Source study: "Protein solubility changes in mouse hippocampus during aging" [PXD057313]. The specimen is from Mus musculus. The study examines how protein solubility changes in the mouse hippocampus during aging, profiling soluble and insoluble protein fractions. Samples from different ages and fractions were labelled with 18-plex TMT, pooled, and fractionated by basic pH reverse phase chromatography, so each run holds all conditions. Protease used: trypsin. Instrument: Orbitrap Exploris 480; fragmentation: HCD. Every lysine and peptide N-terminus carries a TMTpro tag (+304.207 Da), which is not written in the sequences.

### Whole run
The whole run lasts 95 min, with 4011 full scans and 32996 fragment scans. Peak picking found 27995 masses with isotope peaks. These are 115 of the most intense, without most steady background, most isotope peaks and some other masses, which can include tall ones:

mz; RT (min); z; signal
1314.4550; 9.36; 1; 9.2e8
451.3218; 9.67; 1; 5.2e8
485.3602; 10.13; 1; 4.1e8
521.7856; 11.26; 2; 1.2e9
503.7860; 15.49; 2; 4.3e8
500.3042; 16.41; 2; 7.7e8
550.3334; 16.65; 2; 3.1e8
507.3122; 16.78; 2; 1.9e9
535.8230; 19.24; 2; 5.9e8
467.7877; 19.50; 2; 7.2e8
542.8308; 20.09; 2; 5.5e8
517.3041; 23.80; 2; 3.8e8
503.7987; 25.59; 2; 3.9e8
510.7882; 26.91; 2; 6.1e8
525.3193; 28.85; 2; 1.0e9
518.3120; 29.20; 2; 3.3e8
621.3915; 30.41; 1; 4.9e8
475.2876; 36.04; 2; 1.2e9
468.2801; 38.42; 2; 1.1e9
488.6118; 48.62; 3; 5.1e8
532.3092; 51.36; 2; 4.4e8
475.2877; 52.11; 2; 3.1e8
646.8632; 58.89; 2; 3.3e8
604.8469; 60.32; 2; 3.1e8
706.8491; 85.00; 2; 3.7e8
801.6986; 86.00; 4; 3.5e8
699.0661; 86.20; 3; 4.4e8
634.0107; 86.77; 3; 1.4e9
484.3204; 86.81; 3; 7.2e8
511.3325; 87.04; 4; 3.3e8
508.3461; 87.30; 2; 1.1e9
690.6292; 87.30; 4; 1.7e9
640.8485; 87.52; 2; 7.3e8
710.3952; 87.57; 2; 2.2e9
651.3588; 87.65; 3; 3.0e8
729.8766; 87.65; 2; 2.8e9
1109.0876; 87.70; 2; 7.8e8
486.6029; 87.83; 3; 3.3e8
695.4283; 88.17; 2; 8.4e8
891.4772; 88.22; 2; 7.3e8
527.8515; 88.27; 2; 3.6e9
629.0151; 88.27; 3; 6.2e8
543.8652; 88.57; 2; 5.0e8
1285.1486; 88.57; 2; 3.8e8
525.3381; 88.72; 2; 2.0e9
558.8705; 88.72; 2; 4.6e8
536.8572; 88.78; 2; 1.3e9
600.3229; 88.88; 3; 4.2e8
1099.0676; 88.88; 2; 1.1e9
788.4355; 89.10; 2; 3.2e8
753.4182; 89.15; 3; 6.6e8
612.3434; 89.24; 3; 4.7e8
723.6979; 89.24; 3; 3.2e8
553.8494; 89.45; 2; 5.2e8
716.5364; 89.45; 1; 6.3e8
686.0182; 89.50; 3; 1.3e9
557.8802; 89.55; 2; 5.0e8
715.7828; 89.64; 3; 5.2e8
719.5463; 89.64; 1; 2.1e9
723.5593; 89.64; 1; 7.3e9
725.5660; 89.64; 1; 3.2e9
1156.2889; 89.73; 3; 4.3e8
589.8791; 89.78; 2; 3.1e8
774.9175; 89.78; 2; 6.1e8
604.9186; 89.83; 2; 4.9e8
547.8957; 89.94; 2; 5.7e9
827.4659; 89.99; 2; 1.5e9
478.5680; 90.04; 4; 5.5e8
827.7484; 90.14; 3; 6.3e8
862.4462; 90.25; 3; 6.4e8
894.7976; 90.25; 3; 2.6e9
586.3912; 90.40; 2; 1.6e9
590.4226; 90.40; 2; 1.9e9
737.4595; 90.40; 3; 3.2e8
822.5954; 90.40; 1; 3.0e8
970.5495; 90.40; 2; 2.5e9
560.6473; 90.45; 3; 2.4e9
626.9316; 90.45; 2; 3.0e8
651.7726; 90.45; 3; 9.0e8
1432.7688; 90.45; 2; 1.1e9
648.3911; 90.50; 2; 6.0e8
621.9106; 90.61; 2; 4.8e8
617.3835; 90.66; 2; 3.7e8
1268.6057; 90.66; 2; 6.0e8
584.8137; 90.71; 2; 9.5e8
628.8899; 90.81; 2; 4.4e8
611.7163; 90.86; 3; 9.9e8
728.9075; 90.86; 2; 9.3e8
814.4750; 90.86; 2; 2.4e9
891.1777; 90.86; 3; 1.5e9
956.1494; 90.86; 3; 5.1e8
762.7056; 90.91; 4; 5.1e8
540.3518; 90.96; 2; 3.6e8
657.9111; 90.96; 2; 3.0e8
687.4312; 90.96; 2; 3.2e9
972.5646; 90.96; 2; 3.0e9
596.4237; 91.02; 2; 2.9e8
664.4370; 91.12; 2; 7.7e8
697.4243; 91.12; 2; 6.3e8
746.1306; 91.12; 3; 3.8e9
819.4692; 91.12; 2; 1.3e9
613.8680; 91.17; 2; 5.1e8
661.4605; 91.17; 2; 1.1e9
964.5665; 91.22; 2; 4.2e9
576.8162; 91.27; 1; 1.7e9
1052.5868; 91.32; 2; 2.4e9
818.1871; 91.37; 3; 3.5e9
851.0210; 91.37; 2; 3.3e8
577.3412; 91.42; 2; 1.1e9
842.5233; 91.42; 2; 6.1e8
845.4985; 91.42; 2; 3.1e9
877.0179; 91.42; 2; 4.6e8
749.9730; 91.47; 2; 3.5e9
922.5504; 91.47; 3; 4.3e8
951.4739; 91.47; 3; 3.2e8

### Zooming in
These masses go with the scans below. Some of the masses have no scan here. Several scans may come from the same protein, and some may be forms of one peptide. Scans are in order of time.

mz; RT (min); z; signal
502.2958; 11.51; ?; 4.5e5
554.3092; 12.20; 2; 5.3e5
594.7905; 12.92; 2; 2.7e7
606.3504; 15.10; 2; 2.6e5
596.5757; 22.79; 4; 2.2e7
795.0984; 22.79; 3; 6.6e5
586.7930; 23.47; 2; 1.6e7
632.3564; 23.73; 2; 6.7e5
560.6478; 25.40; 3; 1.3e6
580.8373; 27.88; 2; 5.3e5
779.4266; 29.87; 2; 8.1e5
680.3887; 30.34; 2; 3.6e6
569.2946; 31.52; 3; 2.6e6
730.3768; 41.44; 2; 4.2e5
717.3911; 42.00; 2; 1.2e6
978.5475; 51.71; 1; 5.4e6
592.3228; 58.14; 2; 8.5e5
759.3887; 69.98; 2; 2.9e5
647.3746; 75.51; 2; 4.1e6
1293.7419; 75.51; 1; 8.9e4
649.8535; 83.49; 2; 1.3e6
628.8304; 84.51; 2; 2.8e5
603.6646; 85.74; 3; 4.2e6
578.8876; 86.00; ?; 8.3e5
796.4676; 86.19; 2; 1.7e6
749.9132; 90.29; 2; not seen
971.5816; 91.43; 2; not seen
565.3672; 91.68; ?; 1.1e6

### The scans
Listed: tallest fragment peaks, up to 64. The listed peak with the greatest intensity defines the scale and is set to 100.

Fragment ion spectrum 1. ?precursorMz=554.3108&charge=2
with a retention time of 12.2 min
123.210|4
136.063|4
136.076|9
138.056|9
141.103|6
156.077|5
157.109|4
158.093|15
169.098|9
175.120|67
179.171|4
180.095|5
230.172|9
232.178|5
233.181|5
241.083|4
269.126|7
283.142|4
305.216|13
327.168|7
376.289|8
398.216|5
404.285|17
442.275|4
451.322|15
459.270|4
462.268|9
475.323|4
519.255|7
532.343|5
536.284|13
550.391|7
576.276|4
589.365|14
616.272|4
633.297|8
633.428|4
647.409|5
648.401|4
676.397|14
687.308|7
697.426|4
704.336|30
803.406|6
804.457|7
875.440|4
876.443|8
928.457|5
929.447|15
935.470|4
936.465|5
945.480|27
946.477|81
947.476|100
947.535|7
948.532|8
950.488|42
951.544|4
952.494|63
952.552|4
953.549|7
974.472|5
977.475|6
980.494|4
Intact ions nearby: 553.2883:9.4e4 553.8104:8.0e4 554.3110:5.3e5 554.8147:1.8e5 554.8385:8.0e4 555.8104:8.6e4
Peak annotations: 175.120 y1 | 519.255 y4 | 576.276 y5 | 633.297 y6 | 704.336 y7 | 404.285 b1 | 475.323 b2 | 532.343 b3 | 589.365 b4 | 676.397 b5 | 804.457 b6 | 157.109 y1-H2O | 158.093 y1-NH3 | 616.272 y6-NH3 | 687.308 y7-NH3 | 376.289 a1 | 648.401 a5 | 305.216 cleaved tag
Best match: VAGGSQER (prob. 99%)

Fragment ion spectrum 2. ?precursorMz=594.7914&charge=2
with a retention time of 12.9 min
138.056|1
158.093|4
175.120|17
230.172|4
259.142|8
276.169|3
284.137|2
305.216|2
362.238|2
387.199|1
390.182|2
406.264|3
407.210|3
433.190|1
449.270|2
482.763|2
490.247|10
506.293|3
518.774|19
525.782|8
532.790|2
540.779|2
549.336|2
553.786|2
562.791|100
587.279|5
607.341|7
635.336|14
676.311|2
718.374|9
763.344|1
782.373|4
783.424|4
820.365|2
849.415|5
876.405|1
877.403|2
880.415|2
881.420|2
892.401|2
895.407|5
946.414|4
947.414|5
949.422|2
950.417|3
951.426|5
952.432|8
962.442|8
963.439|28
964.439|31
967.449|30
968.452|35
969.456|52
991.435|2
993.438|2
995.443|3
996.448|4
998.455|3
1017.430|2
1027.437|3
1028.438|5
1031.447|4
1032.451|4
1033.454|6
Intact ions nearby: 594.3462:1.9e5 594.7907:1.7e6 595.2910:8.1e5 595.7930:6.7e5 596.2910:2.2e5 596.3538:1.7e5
Peak annotations: 175.120 y1 | 276.169 y2 | 407.210 y3 | 362.238 b1 | 449.270 b2 | 506.293 b3 | 635.336 b4 | 782.373 b5 | 158.093 y1-NH3 | 259.142 y2-NH3 | 390.182 y3-NH3 | 490.247 y4-CH4SO | 676.311 y6-CH4SO | 763.344 y7-CH4SO | 718.374 b5-CH4SO | 849.415 b6-CH4SO | 895.407 b6-H2O | 996.448 b7-H2O | 607.341 a4 | 562.791 parent-CH4SO++ | 305.216 cleaved tag
Best match: GSGEM[Oxidation]MTR (prob. 90%)

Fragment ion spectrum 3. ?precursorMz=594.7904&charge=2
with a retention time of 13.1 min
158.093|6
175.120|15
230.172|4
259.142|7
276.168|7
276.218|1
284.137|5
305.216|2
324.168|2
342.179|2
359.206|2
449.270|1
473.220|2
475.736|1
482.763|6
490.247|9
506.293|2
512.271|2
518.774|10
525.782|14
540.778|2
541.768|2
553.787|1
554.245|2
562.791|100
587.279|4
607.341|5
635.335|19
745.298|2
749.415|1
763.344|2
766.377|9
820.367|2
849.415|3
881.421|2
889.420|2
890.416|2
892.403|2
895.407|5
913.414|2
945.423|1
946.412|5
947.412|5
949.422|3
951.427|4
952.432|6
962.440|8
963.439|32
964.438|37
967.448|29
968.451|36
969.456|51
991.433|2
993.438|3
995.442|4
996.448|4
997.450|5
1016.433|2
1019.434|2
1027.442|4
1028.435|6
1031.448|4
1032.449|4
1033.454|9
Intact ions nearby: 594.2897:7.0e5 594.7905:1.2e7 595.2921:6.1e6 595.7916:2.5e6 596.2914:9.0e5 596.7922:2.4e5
The same precursor as scan 2 and at about the same time. A modification may sit on another residue here, which would move the fragments between the two sites. Recurring here: that scan's b2, b3, b4, y1 and y2.
Peak annotations: 175.120 y1 | 276.168 y2 | 554.245 y4 | 449.270 b2 | 506.293 b3 | 635.335 b4 | 766.377 b5 | 913.414 b6 | 158.093 y1-NH3 | 259.142 y2-NH3 | 359.206 y3-CH4SO | 490.247 y4-CH4SO | 763.344 y7-CH4SO | 849.415 b6-CH4SO | 895.407 b6-H2O | 996.448 b7-H2O | 607.341 a4 | 562.791 parent-CH4SO++ | 305.216 cleaved tag | 997.450 b7-H2O M+1
Best match: GSGEMM[Oxidation]TR (prob. 85%)

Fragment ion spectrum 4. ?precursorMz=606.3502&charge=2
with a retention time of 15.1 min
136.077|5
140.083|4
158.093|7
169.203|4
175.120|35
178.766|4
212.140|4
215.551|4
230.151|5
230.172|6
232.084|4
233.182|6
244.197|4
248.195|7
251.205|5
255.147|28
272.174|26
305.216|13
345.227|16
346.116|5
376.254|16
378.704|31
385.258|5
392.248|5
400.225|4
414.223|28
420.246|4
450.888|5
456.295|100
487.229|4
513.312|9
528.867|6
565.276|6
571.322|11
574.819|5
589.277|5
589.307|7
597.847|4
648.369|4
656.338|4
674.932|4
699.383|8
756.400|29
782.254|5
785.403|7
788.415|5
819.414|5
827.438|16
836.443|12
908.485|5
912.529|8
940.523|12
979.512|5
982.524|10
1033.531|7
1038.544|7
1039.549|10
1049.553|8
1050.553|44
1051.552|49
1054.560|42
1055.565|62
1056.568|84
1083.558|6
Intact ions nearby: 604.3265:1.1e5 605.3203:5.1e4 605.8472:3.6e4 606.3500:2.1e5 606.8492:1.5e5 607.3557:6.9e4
Peak annotations: 175.120 y1 | 272.174 y2 | 385.258 y3 | 456.295 y4 | 571.322 y5 | 699.383 y6 | 836.443 y7 | 376.254 b1 | 513.312 b2 | 756.400 b4 | 378.704 b4++ | 827.438 b5 | 414.223 b5++ | 940.523 b6 | 158.093 y1-NH3 | 255.147 y2-NH3 | 819.414 y7-NH3 | 912.529 a6 | 305.216 cleaved tag
Best match: AHQDALPR (prob. 99%)

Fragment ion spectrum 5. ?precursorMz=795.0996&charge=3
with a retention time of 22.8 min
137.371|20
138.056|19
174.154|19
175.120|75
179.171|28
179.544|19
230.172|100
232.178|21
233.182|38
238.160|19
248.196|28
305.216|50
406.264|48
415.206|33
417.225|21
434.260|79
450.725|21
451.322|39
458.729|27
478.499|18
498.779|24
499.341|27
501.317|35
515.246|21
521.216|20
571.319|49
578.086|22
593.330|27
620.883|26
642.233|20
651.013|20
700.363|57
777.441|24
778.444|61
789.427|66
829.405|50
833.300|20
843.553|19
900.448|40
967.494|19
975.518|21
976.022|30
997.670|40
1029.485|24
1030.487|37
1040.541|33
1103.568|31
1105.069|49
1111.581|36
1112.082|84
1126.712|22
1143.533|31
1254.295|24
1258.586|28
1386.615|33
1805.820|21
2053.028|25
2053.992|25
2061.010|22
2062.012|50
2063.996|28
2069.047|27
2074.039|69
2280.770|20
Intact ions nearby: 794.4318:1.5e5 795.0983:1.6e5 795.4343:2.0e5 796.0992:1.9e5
Peak annotations: 451.322 y1 | 997.670 y4 | 499.341 y4++ | 1126.712 y5 | 620.883 y6++ | 975.518 y12++ | 434.260 b1 | 571.319 b2 | 700.363 b3 | 829.405 b4 | 415.206 b4++ | 900.448 b5 | 450.725 b5++ | 1029.485 b6 | 515.246 b6++ | 1143.533 b7 | 1386.615 b9 | 406.264 a1 | 789.427 parent-NH3+++ | 305.216 cleaved tag | 976.022 y12++ M+1
Best match: EHEEAENNEGGKK (prob. 99%)

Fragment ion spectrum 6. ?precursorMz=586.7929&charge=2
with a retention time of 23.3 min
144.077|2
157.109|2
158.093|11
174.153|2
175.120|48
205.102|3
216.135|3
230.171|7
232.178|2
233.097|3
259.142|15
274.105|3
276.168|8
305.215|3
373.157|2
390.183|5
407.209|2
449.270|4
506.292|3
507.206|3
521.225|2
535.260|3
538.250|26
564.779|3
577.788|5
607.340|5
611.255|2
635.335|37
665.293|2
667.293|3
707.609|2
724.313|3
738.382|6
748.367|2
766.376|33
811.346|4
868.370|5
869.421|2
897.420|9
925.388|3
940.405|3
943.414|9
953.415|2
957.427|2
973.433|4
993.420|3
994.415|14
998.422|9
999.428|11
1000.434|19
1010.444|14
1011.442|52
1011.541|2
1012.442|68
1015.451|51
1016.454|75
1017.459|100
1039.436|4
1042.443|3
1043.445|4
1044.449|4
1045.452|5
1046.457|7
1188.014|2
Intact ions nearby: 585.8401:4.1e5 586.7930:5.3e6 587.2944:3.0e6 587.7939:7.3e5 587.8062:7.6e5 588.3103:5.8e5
Against scan 3, this peptide measures about 15.99 Da lighter. The peaks in common include scan 3's b2, b3, b4, b5, y1 and y2. Moved by the same mass: that scan's b6 to 897.420, y4 to 538.250.
Peak annotations: 175.120 y1 | 276.168 y2 | 407.209 y3 | 538.250 y4 | 667.293 y5 | 724.313 y6 | 811.346 y7 | 449.270 b2 | 506.292 b3 | 635.335 b4 | 766.376 b5 | 897.420 b6 | 157.109 y1-H2O | 158.093 y1-NH3 | 259.142 y2-NH3 | 390.183 y3-NH3 | 521.225 y4-NH3 | 748.367 b5-H2O | 607.340 a4 | 738.382 a5 | 869.421 a6 | 577.788 parent-H2O++ | 274.105 SGE internal | 305.215 cleaved tag
Best match: GSGEMMTR (prob. 99%)

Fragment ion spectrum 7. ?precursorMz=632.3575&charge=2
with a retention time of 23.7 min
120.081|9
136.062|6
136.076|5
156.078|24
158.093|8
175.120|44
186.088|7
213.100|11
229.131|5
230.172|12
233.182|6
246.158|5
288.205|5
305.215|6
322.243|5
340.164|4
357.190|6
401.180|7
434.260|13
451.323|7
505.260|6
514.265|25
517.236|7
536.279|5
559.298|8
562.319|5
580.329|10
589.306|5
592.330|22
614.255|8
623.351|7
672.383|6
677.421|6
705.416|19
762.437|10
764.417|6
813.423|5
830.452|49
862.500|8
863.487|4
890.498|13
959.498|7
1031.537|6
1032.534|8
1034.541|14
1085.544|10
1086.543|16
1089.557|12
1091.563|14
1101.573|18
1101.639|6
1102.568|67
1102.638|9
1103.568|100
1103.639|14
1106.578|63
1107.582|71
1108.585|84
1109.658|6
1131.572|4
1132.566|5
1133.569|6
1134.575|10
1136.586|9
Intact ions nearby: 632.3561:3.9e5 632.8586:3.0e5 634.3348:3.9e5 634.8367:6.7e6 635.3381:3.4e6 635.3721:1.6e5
Peak annotations: 175.120 y1 | 246.158 y2 | 559.298 y5 | 672.383 y6 | 830.452 y8 | 434.260 b1 | 592.330 b3 | 705.416 b4 | 762.437 b5 | 890.498 b6 | 158.093 y1-NH3 | 229.131 y2-NH3 | 357.190 y3-NH3 | 813.423 y8-NH3 | 677.421 a4 | 862.500 a6 | 623.351 parent-H2O++ | 305.215 cleaved tag
Best match: EGTLGQQAR (prob. 99%)

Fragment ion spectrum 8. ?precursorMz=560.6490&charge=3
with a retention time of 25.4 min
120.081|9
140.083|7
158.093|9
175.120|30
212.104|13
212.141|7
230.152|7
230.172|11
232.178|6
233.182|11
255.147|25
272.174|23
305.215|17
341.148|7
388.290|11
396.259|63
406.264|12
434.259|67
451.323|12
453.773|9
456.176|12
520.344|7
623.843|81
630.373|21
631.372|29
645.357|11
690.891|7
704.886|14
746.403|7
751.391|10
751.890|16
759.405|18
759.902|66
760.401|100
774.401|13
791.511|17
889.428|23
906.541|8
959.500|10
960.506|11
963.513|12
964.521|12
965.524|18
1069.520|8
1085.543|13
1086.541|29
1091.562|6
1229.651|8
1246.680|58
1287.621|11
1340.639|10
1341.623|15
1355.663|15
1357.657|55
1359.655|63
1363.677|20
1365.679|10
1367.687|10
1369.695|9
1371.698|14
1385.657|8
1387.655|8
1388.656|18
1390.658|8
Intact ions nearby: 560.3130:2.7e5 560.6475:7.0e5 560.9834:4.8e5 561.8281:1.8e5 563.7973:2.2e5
Peak annotations: 175.120 y1 | 272.174 y2 | 791.511 y4 | 396.259 y4++ | 906.541 y5 | 453.773 y5++ | 1246.680 y8 | 623.843 y8++ | 434.259 b1 | 645.357 b3 | 774.401 b4 | 889.428 b5 | 704.886 b7++ | 158.093 y1-NH3 | 255.147 y2-NH3 | 1229.651 y8-NH3 | 406.264 a1 | 746.403 a4 | 341.148 PNE internal | 456.176 PNED internal | 305.215 cleaved tag
Best match: EPNEDSKPR (prob. 99%)

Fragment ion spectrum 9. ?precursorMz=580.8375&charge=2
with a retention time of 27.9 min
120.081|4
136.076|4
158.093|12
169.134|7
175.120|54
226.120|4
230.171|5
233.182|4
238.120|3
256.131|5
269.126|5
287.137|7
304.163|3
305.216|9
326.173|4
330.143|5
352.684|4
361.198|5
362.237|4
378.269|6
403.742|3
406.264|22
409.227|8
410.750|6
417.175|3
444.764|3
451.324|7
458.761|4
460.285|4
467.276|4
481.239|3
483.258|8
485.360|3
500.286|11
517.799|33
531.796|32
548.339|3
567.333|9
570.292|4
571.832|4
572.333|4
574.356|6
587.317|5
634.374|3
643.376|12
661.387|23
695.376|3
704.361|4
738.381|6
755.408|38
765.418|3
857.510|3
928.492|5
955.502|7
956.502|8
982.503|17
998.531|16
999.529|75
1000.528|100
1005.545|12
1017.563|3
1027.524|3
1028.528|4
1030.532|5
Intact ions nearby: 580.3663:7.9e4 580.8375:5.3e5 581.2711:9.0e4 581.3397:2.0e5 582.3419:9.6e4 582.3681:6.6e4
Peak annotations: 175.120 y1 | 304.163 y2 | 500.286 y4 | 587.317 y5 | 755.408 y7 | 406.264 b1 | 574.356 b3 | 661.387 b4 | 857.510 b6 | 158.093 y1-NH3 | 287.137 y2-NH3 | 483.258 y4-NH3 | 570.292 y5-NH3 | 738.381 y7-NH3 | 643.376 b4-H2O | 378.269 a1 | 571.832 parent-H2O++ | 238.120 PAS-H2O internal | 256.131 PAS internal | 326.173 PVE internal | 305.216 cleaved tag | 572.333 parent-H2O++ M+1
Best match: TPASPVER (prob. 99%)

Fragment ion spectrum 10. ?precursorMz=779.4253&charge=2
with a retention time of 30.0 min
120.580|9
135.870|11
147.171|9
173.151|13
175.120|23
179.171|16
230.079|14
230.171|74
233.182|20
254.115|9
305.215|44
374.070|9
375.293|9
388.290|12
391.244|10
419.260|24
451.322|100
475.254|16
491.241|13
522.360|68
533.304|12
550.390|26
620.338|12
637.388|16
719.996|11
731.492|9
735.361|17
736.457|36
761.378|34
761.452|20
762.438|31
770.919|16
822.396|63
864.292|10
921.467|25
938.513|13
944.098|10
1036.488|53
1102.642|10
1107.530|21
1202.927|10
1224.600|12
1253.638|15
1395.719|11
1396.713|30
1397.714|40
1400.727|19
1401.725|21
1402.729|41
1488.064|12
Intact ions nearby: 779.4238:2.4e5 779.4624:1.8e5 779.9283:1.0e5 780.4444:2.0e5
Peak annotations: 451.322 y1 | 522.360 y2 | 637.388 y3 | 736.457 y4 | 938.513 y6 | 419.260 b1 | 533.304 b2 | 620.338 b3 | 822.396 b5 | 921.467 b6 | 1036.488 b7 | 1107.530 b8 | 770.919 parent-NH3++ | 305.215 cleaved tag
Best match: NNSSDVDAK (prob. 99%)

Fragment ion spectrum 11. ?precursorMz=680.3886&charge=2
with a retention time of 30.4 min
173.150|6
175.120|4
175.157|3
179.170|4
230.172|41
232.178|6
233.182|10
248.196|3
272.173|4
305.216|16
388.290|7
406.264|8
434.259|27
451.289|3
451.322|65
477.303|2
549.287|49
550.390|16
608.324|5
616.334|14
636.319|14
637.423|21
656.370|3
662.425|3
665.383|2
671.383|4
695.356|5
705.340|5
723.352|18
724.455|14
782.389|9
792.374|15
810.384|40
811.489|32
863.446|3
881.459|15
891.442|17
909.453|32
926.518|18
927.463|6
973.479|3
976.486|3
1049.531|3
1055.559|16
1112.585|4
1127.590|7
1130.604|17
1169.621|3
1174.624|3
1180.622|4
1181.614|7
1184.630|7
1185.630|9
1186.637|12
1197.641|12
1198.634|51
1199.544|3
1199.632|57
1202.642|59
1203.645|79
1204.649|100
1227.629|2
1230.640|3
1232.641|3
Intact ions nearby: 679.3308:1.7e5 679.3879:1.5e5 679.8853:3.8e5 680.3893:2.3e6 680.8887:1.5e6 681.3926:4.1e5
Peak annotations: 451.322 y1 | 550.390 y2 | 637.423 y3 | 724.455 y4 | 811.489 y5 | 926.518 y6 | 434.259 b1 | 549.287 b2 | 636.319 b3 | 723.352 b4 | 810.384 b5 | 909.453 b6 | 705.340 b4-H2O | 792.374 b5-H2O | 891.442 b6-H2O | 406.264 a1 | 608.324 a3 | 695.356 a4 | 782.389 a5 | 881.459 a6 | 671.383 parent-H2O++ | 305.216 cleaved tag
Best match: EDSSSVK (prob. 99%)

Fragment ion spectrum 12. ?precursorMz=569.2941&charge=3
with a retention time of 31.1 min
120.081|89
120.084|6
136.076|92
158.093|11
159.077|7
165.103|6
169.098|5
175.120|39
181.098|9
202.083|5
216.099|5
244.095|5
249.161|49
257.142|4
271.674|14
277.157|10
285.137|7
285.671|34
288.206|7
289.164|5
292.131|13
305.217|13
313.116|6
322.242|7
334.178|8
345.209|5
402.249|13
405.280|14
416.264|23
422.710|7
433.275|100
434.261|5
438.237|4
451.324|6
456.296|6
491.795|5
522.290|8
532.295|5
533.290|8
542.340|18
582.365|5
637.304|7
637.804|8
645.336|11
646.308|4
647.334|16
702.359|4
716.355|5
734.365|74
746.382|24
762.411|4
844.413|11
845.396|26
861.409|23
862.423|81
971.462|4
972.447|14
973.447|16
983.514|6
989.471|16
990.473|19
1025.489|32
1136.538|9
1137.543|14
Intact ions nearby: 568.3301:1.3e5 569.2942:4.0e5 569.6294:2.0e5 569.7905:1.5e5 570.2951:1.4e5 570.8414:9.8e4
Peak annotations: 175.120 y1 | 288.206 y2 | 416.264 y3 | 645.336 y5 | 746.382 y6 | 861.409 y7 | 989.471 y8 | 1136.538 y9 | 637.304 y10++ | 433.275 b1 | 285.671 b2++ | 158.093 y1-NH3 | 257.142 y4-H2O++ | 971.462 y8-H2O | 972.447 y8-NH3 | 277.157 b2-NH3++ | 405.280 a1 | 542.340 a2 | 216.099 TN internal | 244.095 QD internal | 285.137 HF internal | 120.081 imm(F) | 305.217 cleaved tag | 637.804 y10++ M+1 | 973.447 y8-NH3 M+1 | 990.473 y8 M+1
Best match: QHFQDTNDQLR (prob. 99%)

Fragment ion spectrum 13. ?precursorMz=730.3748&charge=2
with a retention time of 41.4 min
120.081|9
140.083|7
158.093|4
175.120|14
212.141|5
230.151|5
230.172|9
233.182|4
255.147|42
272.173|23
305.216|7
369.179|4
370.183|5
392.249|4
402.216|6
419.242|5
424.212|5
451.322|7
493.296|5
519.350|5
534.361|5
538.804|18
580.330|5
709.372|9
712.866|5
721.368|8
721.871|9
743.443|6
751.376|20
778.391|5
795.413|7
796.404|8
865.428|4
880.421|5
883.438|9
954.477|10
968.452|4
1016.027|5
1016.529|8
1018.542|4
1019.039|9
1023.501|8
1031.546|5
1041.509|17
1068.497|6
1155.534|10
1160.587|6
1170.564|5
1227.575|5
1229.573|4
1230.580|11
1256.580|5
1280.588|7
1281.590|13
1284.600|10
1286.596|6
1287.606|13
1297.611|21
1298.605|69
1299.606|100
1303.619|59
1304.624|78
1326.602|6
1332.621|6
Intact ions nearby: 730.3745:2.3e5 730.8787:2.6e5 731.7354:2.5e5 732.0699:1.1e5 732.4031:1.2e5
Peak annotations: 175.120 y1 | 272.173 y2 | 419.242 y3 | 751.376 y7 | 880.421 y8 | 1068.497 y10 | 392.249 b1 | 493.296 b2 | 580.330 b3 | 709.372 b4 | 796.404 b5 | 883.438 b6 | 954.477 b7 | 1041.509 b8 | 158.093 y1-NH3 | 255.147 y2-NH3 | 402.216 y3-NH3 | 778.391 b5-H2O | 865.428 b6-H2O | 1023.501 b8-H2O | 1170.564 b9-H2O | 721.368 parent-H2O++ | 120.081 imm(F) | 305.216 cleaved tag | 721.871 parent-H2O++ M+1
Best match: STSESSASFPR (prob. 99%)

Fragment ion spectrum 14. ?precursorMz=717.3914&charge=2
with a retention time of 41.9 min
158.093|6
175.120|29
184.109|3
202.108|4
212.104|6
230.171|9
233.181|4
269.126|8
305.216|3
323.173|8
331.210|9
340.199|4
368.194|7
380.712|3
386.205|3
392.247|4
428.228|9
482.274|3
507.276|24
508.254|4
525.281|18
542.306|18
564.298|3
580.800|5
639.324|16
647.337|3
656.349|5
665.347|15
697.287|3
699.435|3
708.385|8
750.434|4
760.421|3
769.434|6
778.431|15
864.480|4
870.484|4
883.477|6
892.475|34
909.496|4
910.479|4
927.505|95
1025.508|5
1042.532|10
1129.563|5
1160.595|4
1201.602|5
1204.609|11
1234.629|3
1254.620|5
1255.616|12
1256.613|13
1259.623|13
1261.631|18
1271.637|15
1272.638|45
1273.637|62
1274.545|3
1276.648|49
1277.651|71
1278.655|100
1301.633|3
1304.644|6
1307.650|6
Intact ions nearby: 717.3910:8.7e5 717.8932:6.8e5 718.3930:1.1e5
Peak annotations: 175.120 y1 | 331.210 y3 | 542.306 y5 | 656.349 y6 | 769.434 y7 | 870.484 y8 | 927.505 y9 | 1042.532 y10 | 392.247 b1 | 507.276 b2 | 564.298 b3 | 665.347 b4 | 778.431 b5 | 892.475 b6 | 1160.595 b9 | 158.093 y1-NH3 | 428.228 y4-NH3 | 525.281 y5-NH3 | 639.324 y6-NH3 | 909.496 y9-H2O | 910.479 y9-NH3 | 1025.508 y10-NH3 | 647.337 b4-H2O | 760.421 b5-H2O | 750.434 a5 | 864.480 a6 | 708.385 parent-H2O++ | 269.126 PNG internal | 368.194 PNGV internal | 386.205 GTLN internal | 305.216 cleaved tag
Best match: SDGTLNPNGVR (prob. 99%)

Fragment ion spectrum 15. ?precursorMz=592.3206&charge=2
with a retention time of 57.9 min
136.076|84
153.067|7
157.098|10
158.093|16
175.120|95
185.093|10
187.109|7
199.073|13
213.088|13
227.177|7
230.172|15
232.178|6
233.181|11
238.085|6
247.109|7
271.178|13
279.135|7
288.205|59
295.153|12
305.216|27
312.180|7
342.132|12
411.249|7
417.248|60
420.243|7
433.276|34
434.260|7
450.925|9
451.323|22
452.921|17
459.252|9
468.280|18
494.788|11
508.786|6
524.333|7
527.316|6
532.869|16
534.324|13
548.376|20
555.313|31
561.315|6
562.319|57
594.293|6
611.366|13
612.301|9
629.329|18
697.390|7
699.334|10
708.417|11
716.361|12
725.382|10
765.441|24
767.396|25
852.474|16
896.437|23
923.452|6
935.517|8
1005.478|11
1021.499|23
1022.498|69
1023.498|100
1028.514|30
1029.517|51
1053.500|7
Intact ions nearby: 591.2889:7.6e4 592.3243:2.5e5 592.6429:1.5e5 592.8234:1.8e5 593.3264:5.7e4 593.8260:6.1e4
Peak annotations: 175.120 y1 | 288.205 y2 | 417.248 y3 | 629.329 y5 | 716.361 y6 | 468.280 b1 | 555.313 b2 | 767.396 b4 | 896.437 b5 | 158.093 y1-NH3 | 271.178 y2-NH3 | 612.301 y5-NH3 | 699.334 y6-NH3 | 527.316 a2 | 342.132 PDE internal | 136.076 imm(Y) | 305.216 cleaved tag
Best match: YSPDELR (prob. 98%)

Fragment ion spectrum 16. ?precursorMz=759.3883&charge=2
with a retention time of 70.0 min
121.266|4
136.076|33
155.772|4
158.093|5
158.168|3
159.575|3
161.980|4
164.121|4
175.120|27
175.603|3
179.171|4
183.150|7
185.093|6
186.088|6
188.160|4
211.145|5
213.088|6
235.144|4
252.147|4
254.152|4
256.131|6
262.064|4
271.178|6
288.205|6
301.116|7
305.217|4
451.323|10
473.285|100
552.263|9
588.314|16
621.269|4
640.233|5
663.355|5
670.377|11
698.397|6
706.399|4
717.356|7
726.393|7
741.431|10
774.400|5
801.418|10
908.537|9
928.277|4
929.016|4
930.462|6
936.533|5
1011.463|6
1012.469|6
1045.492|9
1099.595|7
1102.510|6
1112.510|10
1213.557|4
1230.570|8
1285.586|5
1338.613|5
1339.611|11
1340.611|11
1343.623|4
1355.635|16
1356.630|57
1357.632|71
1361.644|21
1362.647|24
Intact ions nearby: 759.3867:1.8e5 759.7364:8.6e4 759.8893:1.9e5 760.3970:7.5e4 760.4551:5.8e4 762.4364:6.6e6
Peak annotations: 175.120 y1 | 288.205 y2 | 473.285 y4 | 588.314 y5 | 717.356 y6 | 1011.463 y8 | 1112.510 y9 | 670.377 b3 | 801.418 b4 | 930.462 b5 | 1045.492 b6 | 1102.510 b7 | 1230.570 b8 | 158.093 y1-NH3 | 271.178 y2-NH3 | 301.116 DGQ internal | 136.076 imm(Y) | 305.217 cleaved tag | 1012.469 y8 M+1
Best match: TTYMEDGQIR (prob. 99%)

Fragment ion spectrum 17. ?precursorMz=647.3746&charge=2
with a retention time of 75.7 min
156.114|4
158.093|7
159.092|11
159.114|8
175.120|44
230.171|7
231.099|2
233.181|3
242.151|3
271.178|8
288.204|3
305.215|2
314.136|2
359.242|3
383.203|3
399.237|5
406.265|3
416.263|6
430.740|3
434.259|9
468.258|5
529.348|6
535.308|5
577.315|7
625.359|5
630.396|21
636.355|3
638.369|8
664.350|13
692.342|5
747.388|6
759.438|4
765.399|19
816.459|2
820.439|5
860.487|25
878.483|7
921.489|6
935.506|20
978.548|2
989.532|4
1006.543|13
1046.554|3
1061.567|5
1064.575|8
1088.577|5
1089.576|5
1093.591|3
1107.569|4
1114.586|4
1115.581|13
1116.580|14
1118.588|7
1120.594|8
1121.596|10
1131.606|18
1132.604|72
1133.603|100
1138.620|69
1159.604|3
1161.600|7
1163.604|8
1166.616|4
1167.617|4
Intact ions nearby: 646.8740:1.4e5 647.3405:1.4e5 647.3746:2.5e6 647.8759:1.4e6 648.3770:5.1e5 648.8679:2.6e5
Peak annotations: 175.120 y1 | 288.204 y2 | 359.242 y3 | 416.263 y4 | 529.348 y5 | 630.396 y6 | 759.438 y7 | 860.487 y8 | 434.259 b1 | 535.308 b2 | 664.350 b3 | 765.399 b4 | 878.483 b5 | 935.506 b6 | 1006.543 b7 | 158.093 y1-NH3 | 271.178 y2-NH3 | 399.237 y4-NH3 | 747.388 b4-H2O | 406.265 a1 | 636.355 a3 | 978.548 a7 | 638.369 parent-H2O++ | 242.151 LGA internal | 305.215 cleaved tag
Best match: ETETLGALR (prob. 99%)

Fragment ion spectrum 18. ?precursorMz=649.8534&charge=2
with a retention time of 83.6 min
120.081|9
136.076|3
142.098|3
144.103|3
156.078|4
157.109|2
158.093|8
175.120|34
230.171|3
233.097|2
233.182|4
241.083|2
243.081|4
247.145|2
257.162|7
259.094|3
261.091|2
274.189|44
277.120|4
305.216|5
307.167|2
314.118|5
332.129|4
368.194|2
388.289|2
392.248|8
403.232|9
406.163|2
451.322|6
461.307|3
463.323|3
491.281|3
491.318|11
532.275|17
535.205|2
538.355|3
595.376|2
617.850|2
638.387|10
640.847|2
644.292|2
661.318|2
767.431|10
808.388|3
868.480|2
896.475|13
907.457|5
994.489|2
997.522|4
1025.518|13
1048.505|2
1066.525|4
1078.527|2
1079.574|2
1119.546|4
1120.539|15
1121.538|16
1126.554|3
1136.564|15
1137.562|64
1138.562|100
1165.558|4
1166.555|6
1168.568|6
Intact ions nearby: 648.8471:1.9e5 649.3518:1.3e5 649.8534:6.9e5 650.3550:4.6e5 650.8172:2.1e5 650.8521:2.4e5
Peak annotations: 175.120 y1 | 274.189 y2 | 403.232 y3 | 532.275 y4 | 661.318 y5 | 808.388 y6 | 907.457 y7 | 392.248 b1 | 491.318 b2 | 638.387 b3 | 767.431 b4 | 896.475 b5 | 1025.518 b6 | 157.109 y1-H2O | 158.093 y1-NH3 | 257.162 y2-NH3 | 644.292 y5-NH3 | 463.323 a2 | 868.480 a5 | 997.522 a6 | 640.847 parent-H2O++ | 406.163 FEE internal | 535.205 FEEE internal | 120.081 imm(F) | 305.216 cleaved tag
Best match: SVFEEEVR (prob. 99%)

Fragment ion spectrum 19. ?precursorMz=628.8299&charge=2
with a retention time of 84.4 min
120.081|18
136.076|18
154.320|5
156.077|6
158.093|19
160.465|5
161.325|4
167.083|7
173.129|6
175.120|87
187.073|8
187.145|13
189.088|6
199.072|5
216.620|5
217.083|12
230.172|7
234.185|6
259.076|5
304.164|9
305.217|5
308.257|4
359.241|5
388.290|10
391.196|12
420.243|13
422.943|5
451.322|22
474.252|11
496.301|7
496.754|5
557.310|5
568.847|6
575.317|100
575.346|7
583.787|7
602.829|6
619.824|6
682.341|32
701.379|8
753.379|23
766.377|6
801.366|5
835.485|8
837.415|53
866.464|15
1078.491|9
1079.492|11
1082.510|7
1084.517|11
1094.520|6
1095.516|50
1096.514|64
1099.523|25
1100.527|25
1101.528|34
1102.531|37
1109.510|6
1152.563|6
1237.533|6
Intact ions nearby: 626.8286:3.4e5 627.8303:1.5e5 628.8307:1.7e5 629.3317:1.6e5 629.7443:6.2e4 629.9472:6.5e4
Peak annotations: 175.120 y1 | 304.164 y2 | 391.196 y3 | 575.317 y5 | 837.415 y7 | 420.243 b1 | 682.341 b3 | 753.379 b4 | 866.464 b5 | 158.093 y1-NH3 | 557.310 y5-H2O | 619.824 parent-H2O++ | 187.073 DA internal | 189.088 SE-CO internal | 199.072 SE-H2O internal | 217.083 SE internal | 120.081 imm(F) | 305.217 cleaved tag
Best match: DFDALSER (prob. 99%)

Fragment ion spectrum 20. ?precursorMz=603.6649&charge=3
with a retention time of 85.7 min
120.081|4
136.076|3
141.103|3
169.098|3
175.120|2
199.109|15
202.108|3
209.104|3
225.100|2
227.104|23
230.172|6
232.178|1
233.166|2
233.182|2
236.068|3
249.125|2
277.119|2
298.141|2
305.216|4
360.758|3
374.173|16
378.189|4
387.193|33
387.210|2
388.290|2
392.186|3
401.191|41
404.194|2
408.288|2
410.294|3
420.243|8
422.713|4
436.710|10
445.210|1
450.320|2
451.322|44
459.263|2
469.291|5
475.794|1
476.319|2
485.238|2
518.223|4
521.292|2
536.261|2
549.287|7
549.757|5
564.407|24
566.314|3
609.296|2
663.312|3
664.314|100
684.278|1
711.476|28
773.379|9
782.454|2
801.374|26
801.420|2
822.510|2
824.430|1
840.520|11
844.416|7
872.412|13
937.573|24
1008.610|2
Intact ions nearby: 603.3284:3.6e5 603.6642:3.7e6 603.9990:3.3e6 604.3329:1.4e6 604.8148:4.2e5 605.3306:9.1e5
Peak annotations: 451.322 y1 | 564.407 y2 | 711.476 y3 | 840.520 y4 | 937.573 y5 | 469.291 y5++ | 1008.610 y6 | 420.243 b1 | 549.287 b2 | 664.314 b3 | 801.374 b4 | 401.191 b4++ | 872.412 b5 | 436.710 b5++ | 485.238 b6++ | 549.757 b7++ | 822.510 y4-H2O | 392.186 b4-H2O++ | 521.292 a2 | 773.379 a4 | 844.416 a5 | 141.103 AP-CO internal | 169.098 AP internal | 199.109 PE-CO internal | 209.104 HA internal | 227.104 PE internal | 249.125 EF-CO internal | 277.119 EF internal | 298.141 APE internal | 374.173 PEF internal | 445.210 APEF internal | 120.081 imm(F) | 305.216 cleaved tag
Best match: DEDHAPEFIK (prob. 99%)

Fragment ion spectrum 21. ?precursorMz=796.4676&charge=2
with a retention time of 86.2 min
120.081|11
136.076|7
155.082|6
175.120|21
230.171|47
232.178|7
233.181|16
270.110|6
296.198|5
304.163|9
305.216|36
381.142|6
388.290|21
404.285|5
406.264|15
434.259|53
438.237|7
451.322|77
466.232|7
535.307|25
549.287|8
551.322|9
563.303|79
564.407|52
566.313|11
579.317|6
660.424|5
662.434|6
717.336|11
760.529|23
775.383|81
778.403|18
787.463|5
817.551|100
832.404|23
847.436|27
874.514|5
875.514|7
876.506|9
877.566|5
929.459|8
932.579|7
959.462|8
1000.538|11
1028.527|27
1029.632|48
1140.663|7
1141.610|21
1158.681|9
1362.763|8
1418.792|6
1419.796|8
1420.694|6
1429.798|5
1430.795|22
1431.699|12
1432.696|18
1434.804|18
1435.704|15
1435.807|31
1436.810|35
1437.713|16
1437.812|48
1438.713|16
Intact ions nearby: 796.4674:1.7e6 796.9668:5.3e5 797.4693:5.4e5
Peak annotations: 451.322 y1 | 564.407 y2 | 760.529 y4 | 817.551 y5 | 932.579 y6 | 1029.632 y7 | 1158.681 y8 | 434.259 b1 | 563.303 b2 | 775.383 b4 | 832.404 b5 | 929.459 b6 | 1028.527 b7 | 1141.610 b8 | 1140.663 y8-H2O | 406.264 a1 | 535.307 a2 | 1000.538 a7 | 787.463 parent-H2O++ | 155.082 GP internal | 270.110 PDG internal | 466.232 PDGPV internal | 579.317 PDGPVL internal | 305.216 cleaved tag
Best match: EEPDGPVLK (prob. 99%)

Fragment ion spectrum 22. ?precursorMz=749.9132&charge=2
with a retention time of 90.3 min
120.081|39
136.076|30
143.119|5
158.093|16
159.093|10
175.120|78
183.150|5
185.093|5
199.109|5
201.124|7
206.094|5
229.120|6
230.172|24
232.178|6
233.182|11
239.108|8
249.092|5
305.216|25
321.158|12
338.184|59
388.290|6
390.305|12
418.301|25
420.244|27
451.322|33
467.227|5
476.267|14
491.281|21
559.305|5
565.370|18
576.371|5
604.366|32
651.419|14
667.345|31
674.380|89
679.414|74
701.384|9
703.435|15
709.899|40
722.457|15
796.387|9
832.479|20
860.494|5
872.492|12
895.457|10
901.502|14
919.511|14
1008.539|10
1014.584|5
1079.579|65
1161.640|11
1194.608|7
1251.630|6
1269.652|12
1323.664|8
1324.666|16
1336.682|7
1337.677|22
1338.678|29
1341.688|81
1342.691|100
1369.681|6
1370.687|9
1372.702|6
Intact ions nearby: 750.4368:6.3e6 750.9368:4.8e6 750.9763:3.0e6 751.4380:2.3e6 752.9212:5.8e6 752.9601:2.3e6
Peak annotations: 175.120 y1 | 338.184 y2 | 467.227 y3 | 667.345 y5 | 796.387 y6 | 895.457 y7 | 1008.539 y8 | 1079.579 y9 | 420.244 b1 | 491.281 b2 | 604.366 b3 | 703.435 b4 | 832.479 b5 | 919.511 b6 | 1161.640 b8 | 158.093 y1-NH3 | 321.158 y2-NH3 | 901.502 b6-H2O | 1014.584 b7-H2O | 576.371 a3 | 136.076 imm(Y) | 305.216 cleaved tag
Best match: DAIVESIEYR (prob. 99%)

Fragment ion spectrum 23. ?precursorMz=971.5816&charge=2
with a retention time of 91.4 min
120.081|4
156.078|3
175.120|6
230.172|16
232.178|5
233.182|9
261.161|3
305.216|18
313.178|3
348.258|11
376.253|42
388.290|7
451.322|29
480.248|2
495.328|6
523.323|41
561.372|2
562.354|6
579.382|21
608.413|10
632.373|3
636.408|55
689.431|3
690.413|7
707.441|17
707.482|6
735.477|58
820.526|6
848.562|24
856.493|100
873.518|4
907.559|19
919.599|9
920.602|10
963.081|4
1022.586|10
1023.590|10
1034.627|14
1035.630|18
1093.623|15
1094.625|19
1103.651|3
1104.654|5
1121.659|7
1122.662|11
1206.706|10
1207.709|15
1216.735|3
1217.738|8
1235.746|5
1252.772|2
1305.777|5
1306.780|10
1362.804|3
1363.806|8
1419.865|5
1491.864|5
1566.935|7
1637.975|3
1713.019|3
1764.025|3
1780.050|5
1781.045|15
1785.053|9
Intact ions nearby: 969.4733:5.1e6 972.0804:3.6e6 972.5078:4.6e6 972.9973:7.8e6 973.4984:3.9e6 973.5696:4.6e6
Peak annotations: 451.322 y1 | 376.253 b1 | 632.373 b3 | 873.518 b5 | 856.493 b5-NH3 | 348.258 a1 | 963.081 parent-NH3++ | 120.081 imm(F) | 305.216 cleaved tag
Best match: AQQLQIFNLMK (prob. 50%)

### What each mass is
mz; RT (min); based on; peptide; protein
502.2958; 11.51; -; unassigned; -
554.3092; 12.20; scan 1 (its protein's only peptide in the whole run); VAGGSQER; Nisch (rests on one peptide)
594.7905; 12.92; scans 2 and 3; GSGEM[Oxidation]MTR; Opa1
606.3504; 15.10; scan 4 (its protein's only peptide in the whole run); AHQDALPR; Crat (rests on one peptide)
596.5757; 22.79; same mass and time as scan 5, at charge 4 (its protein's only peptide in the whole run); EHEEAENNEGGKK; Slc12a5 (rests on one peptide)
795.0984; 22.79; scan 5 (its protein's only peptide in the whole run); EHEEAENNEGGKK; Slc12a5 (rests on one peptide)
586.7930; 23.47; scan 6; GSGEMMTR; Opa1
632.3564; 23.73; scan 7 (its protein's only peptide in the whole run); EGTLGQQAR; Fhip1b (rests on one peptide)
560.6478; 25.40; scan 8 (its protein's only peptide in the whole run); EPNEDSKPR; Arvcf (rests on one peptide)
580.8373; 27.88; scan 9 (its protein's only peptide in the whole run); TPASPVER; Arhgap33 (rests on one peptide)
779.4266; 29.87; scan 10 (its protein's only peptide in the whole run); NNSSDVDAK; Ctif (rests on one peptide)
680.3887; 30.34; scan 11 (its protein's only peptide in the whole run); EDSSSVK; Synrg (rests on one peptide)
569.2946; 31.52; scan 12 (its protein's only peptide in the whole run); QHFQDTNDQLR; Chat (rests on one peptide)
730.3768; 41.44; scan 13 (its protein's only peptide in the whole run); STSESSASFPR; Szt2 (rests on one peptide)
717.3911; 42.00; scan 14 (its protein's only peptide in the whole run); SDGTLNPNGVR; Aacs (rests on one peptide)
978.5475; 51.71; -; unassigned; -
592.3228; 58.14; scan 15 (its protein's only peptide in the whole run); YSPDELR; Phf10 (rests on one peptide)
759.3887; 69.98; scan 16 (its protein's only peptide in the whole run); TTYMEDGQIR; Enpep (rests on one peptide)
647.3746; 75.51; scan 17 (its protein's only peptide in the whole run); ETETLGALR; Evi5l (rests on one peptide)
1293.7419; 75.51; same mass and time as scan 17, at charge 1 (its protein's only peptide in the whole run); ETETLGALR; Evi5l (rests on one peptide)
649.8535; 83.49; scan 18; SVFEEEVR; Lmnb2
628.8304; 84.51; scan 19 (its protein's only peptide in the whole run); DFDALSER; Arl13b (rests on one peptide)
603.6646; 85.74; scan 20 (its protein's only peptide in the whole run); DEDHAPEFIK; Fam107a (rests on one peptide)
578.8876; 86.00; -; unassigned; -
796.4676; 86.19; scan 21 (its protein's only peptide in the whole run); EEPDGPVLK; Zmiz2 (rests on one peptide)
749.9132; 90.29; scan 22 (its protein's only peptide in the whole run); DAIVESIEYR; Pla2g4a (rests on one peptide)
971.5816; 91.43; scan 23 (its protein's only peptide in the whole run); AQQLQIFNLMK (uncertain); Rgs14, if the peptide is right (rests on one peptide)
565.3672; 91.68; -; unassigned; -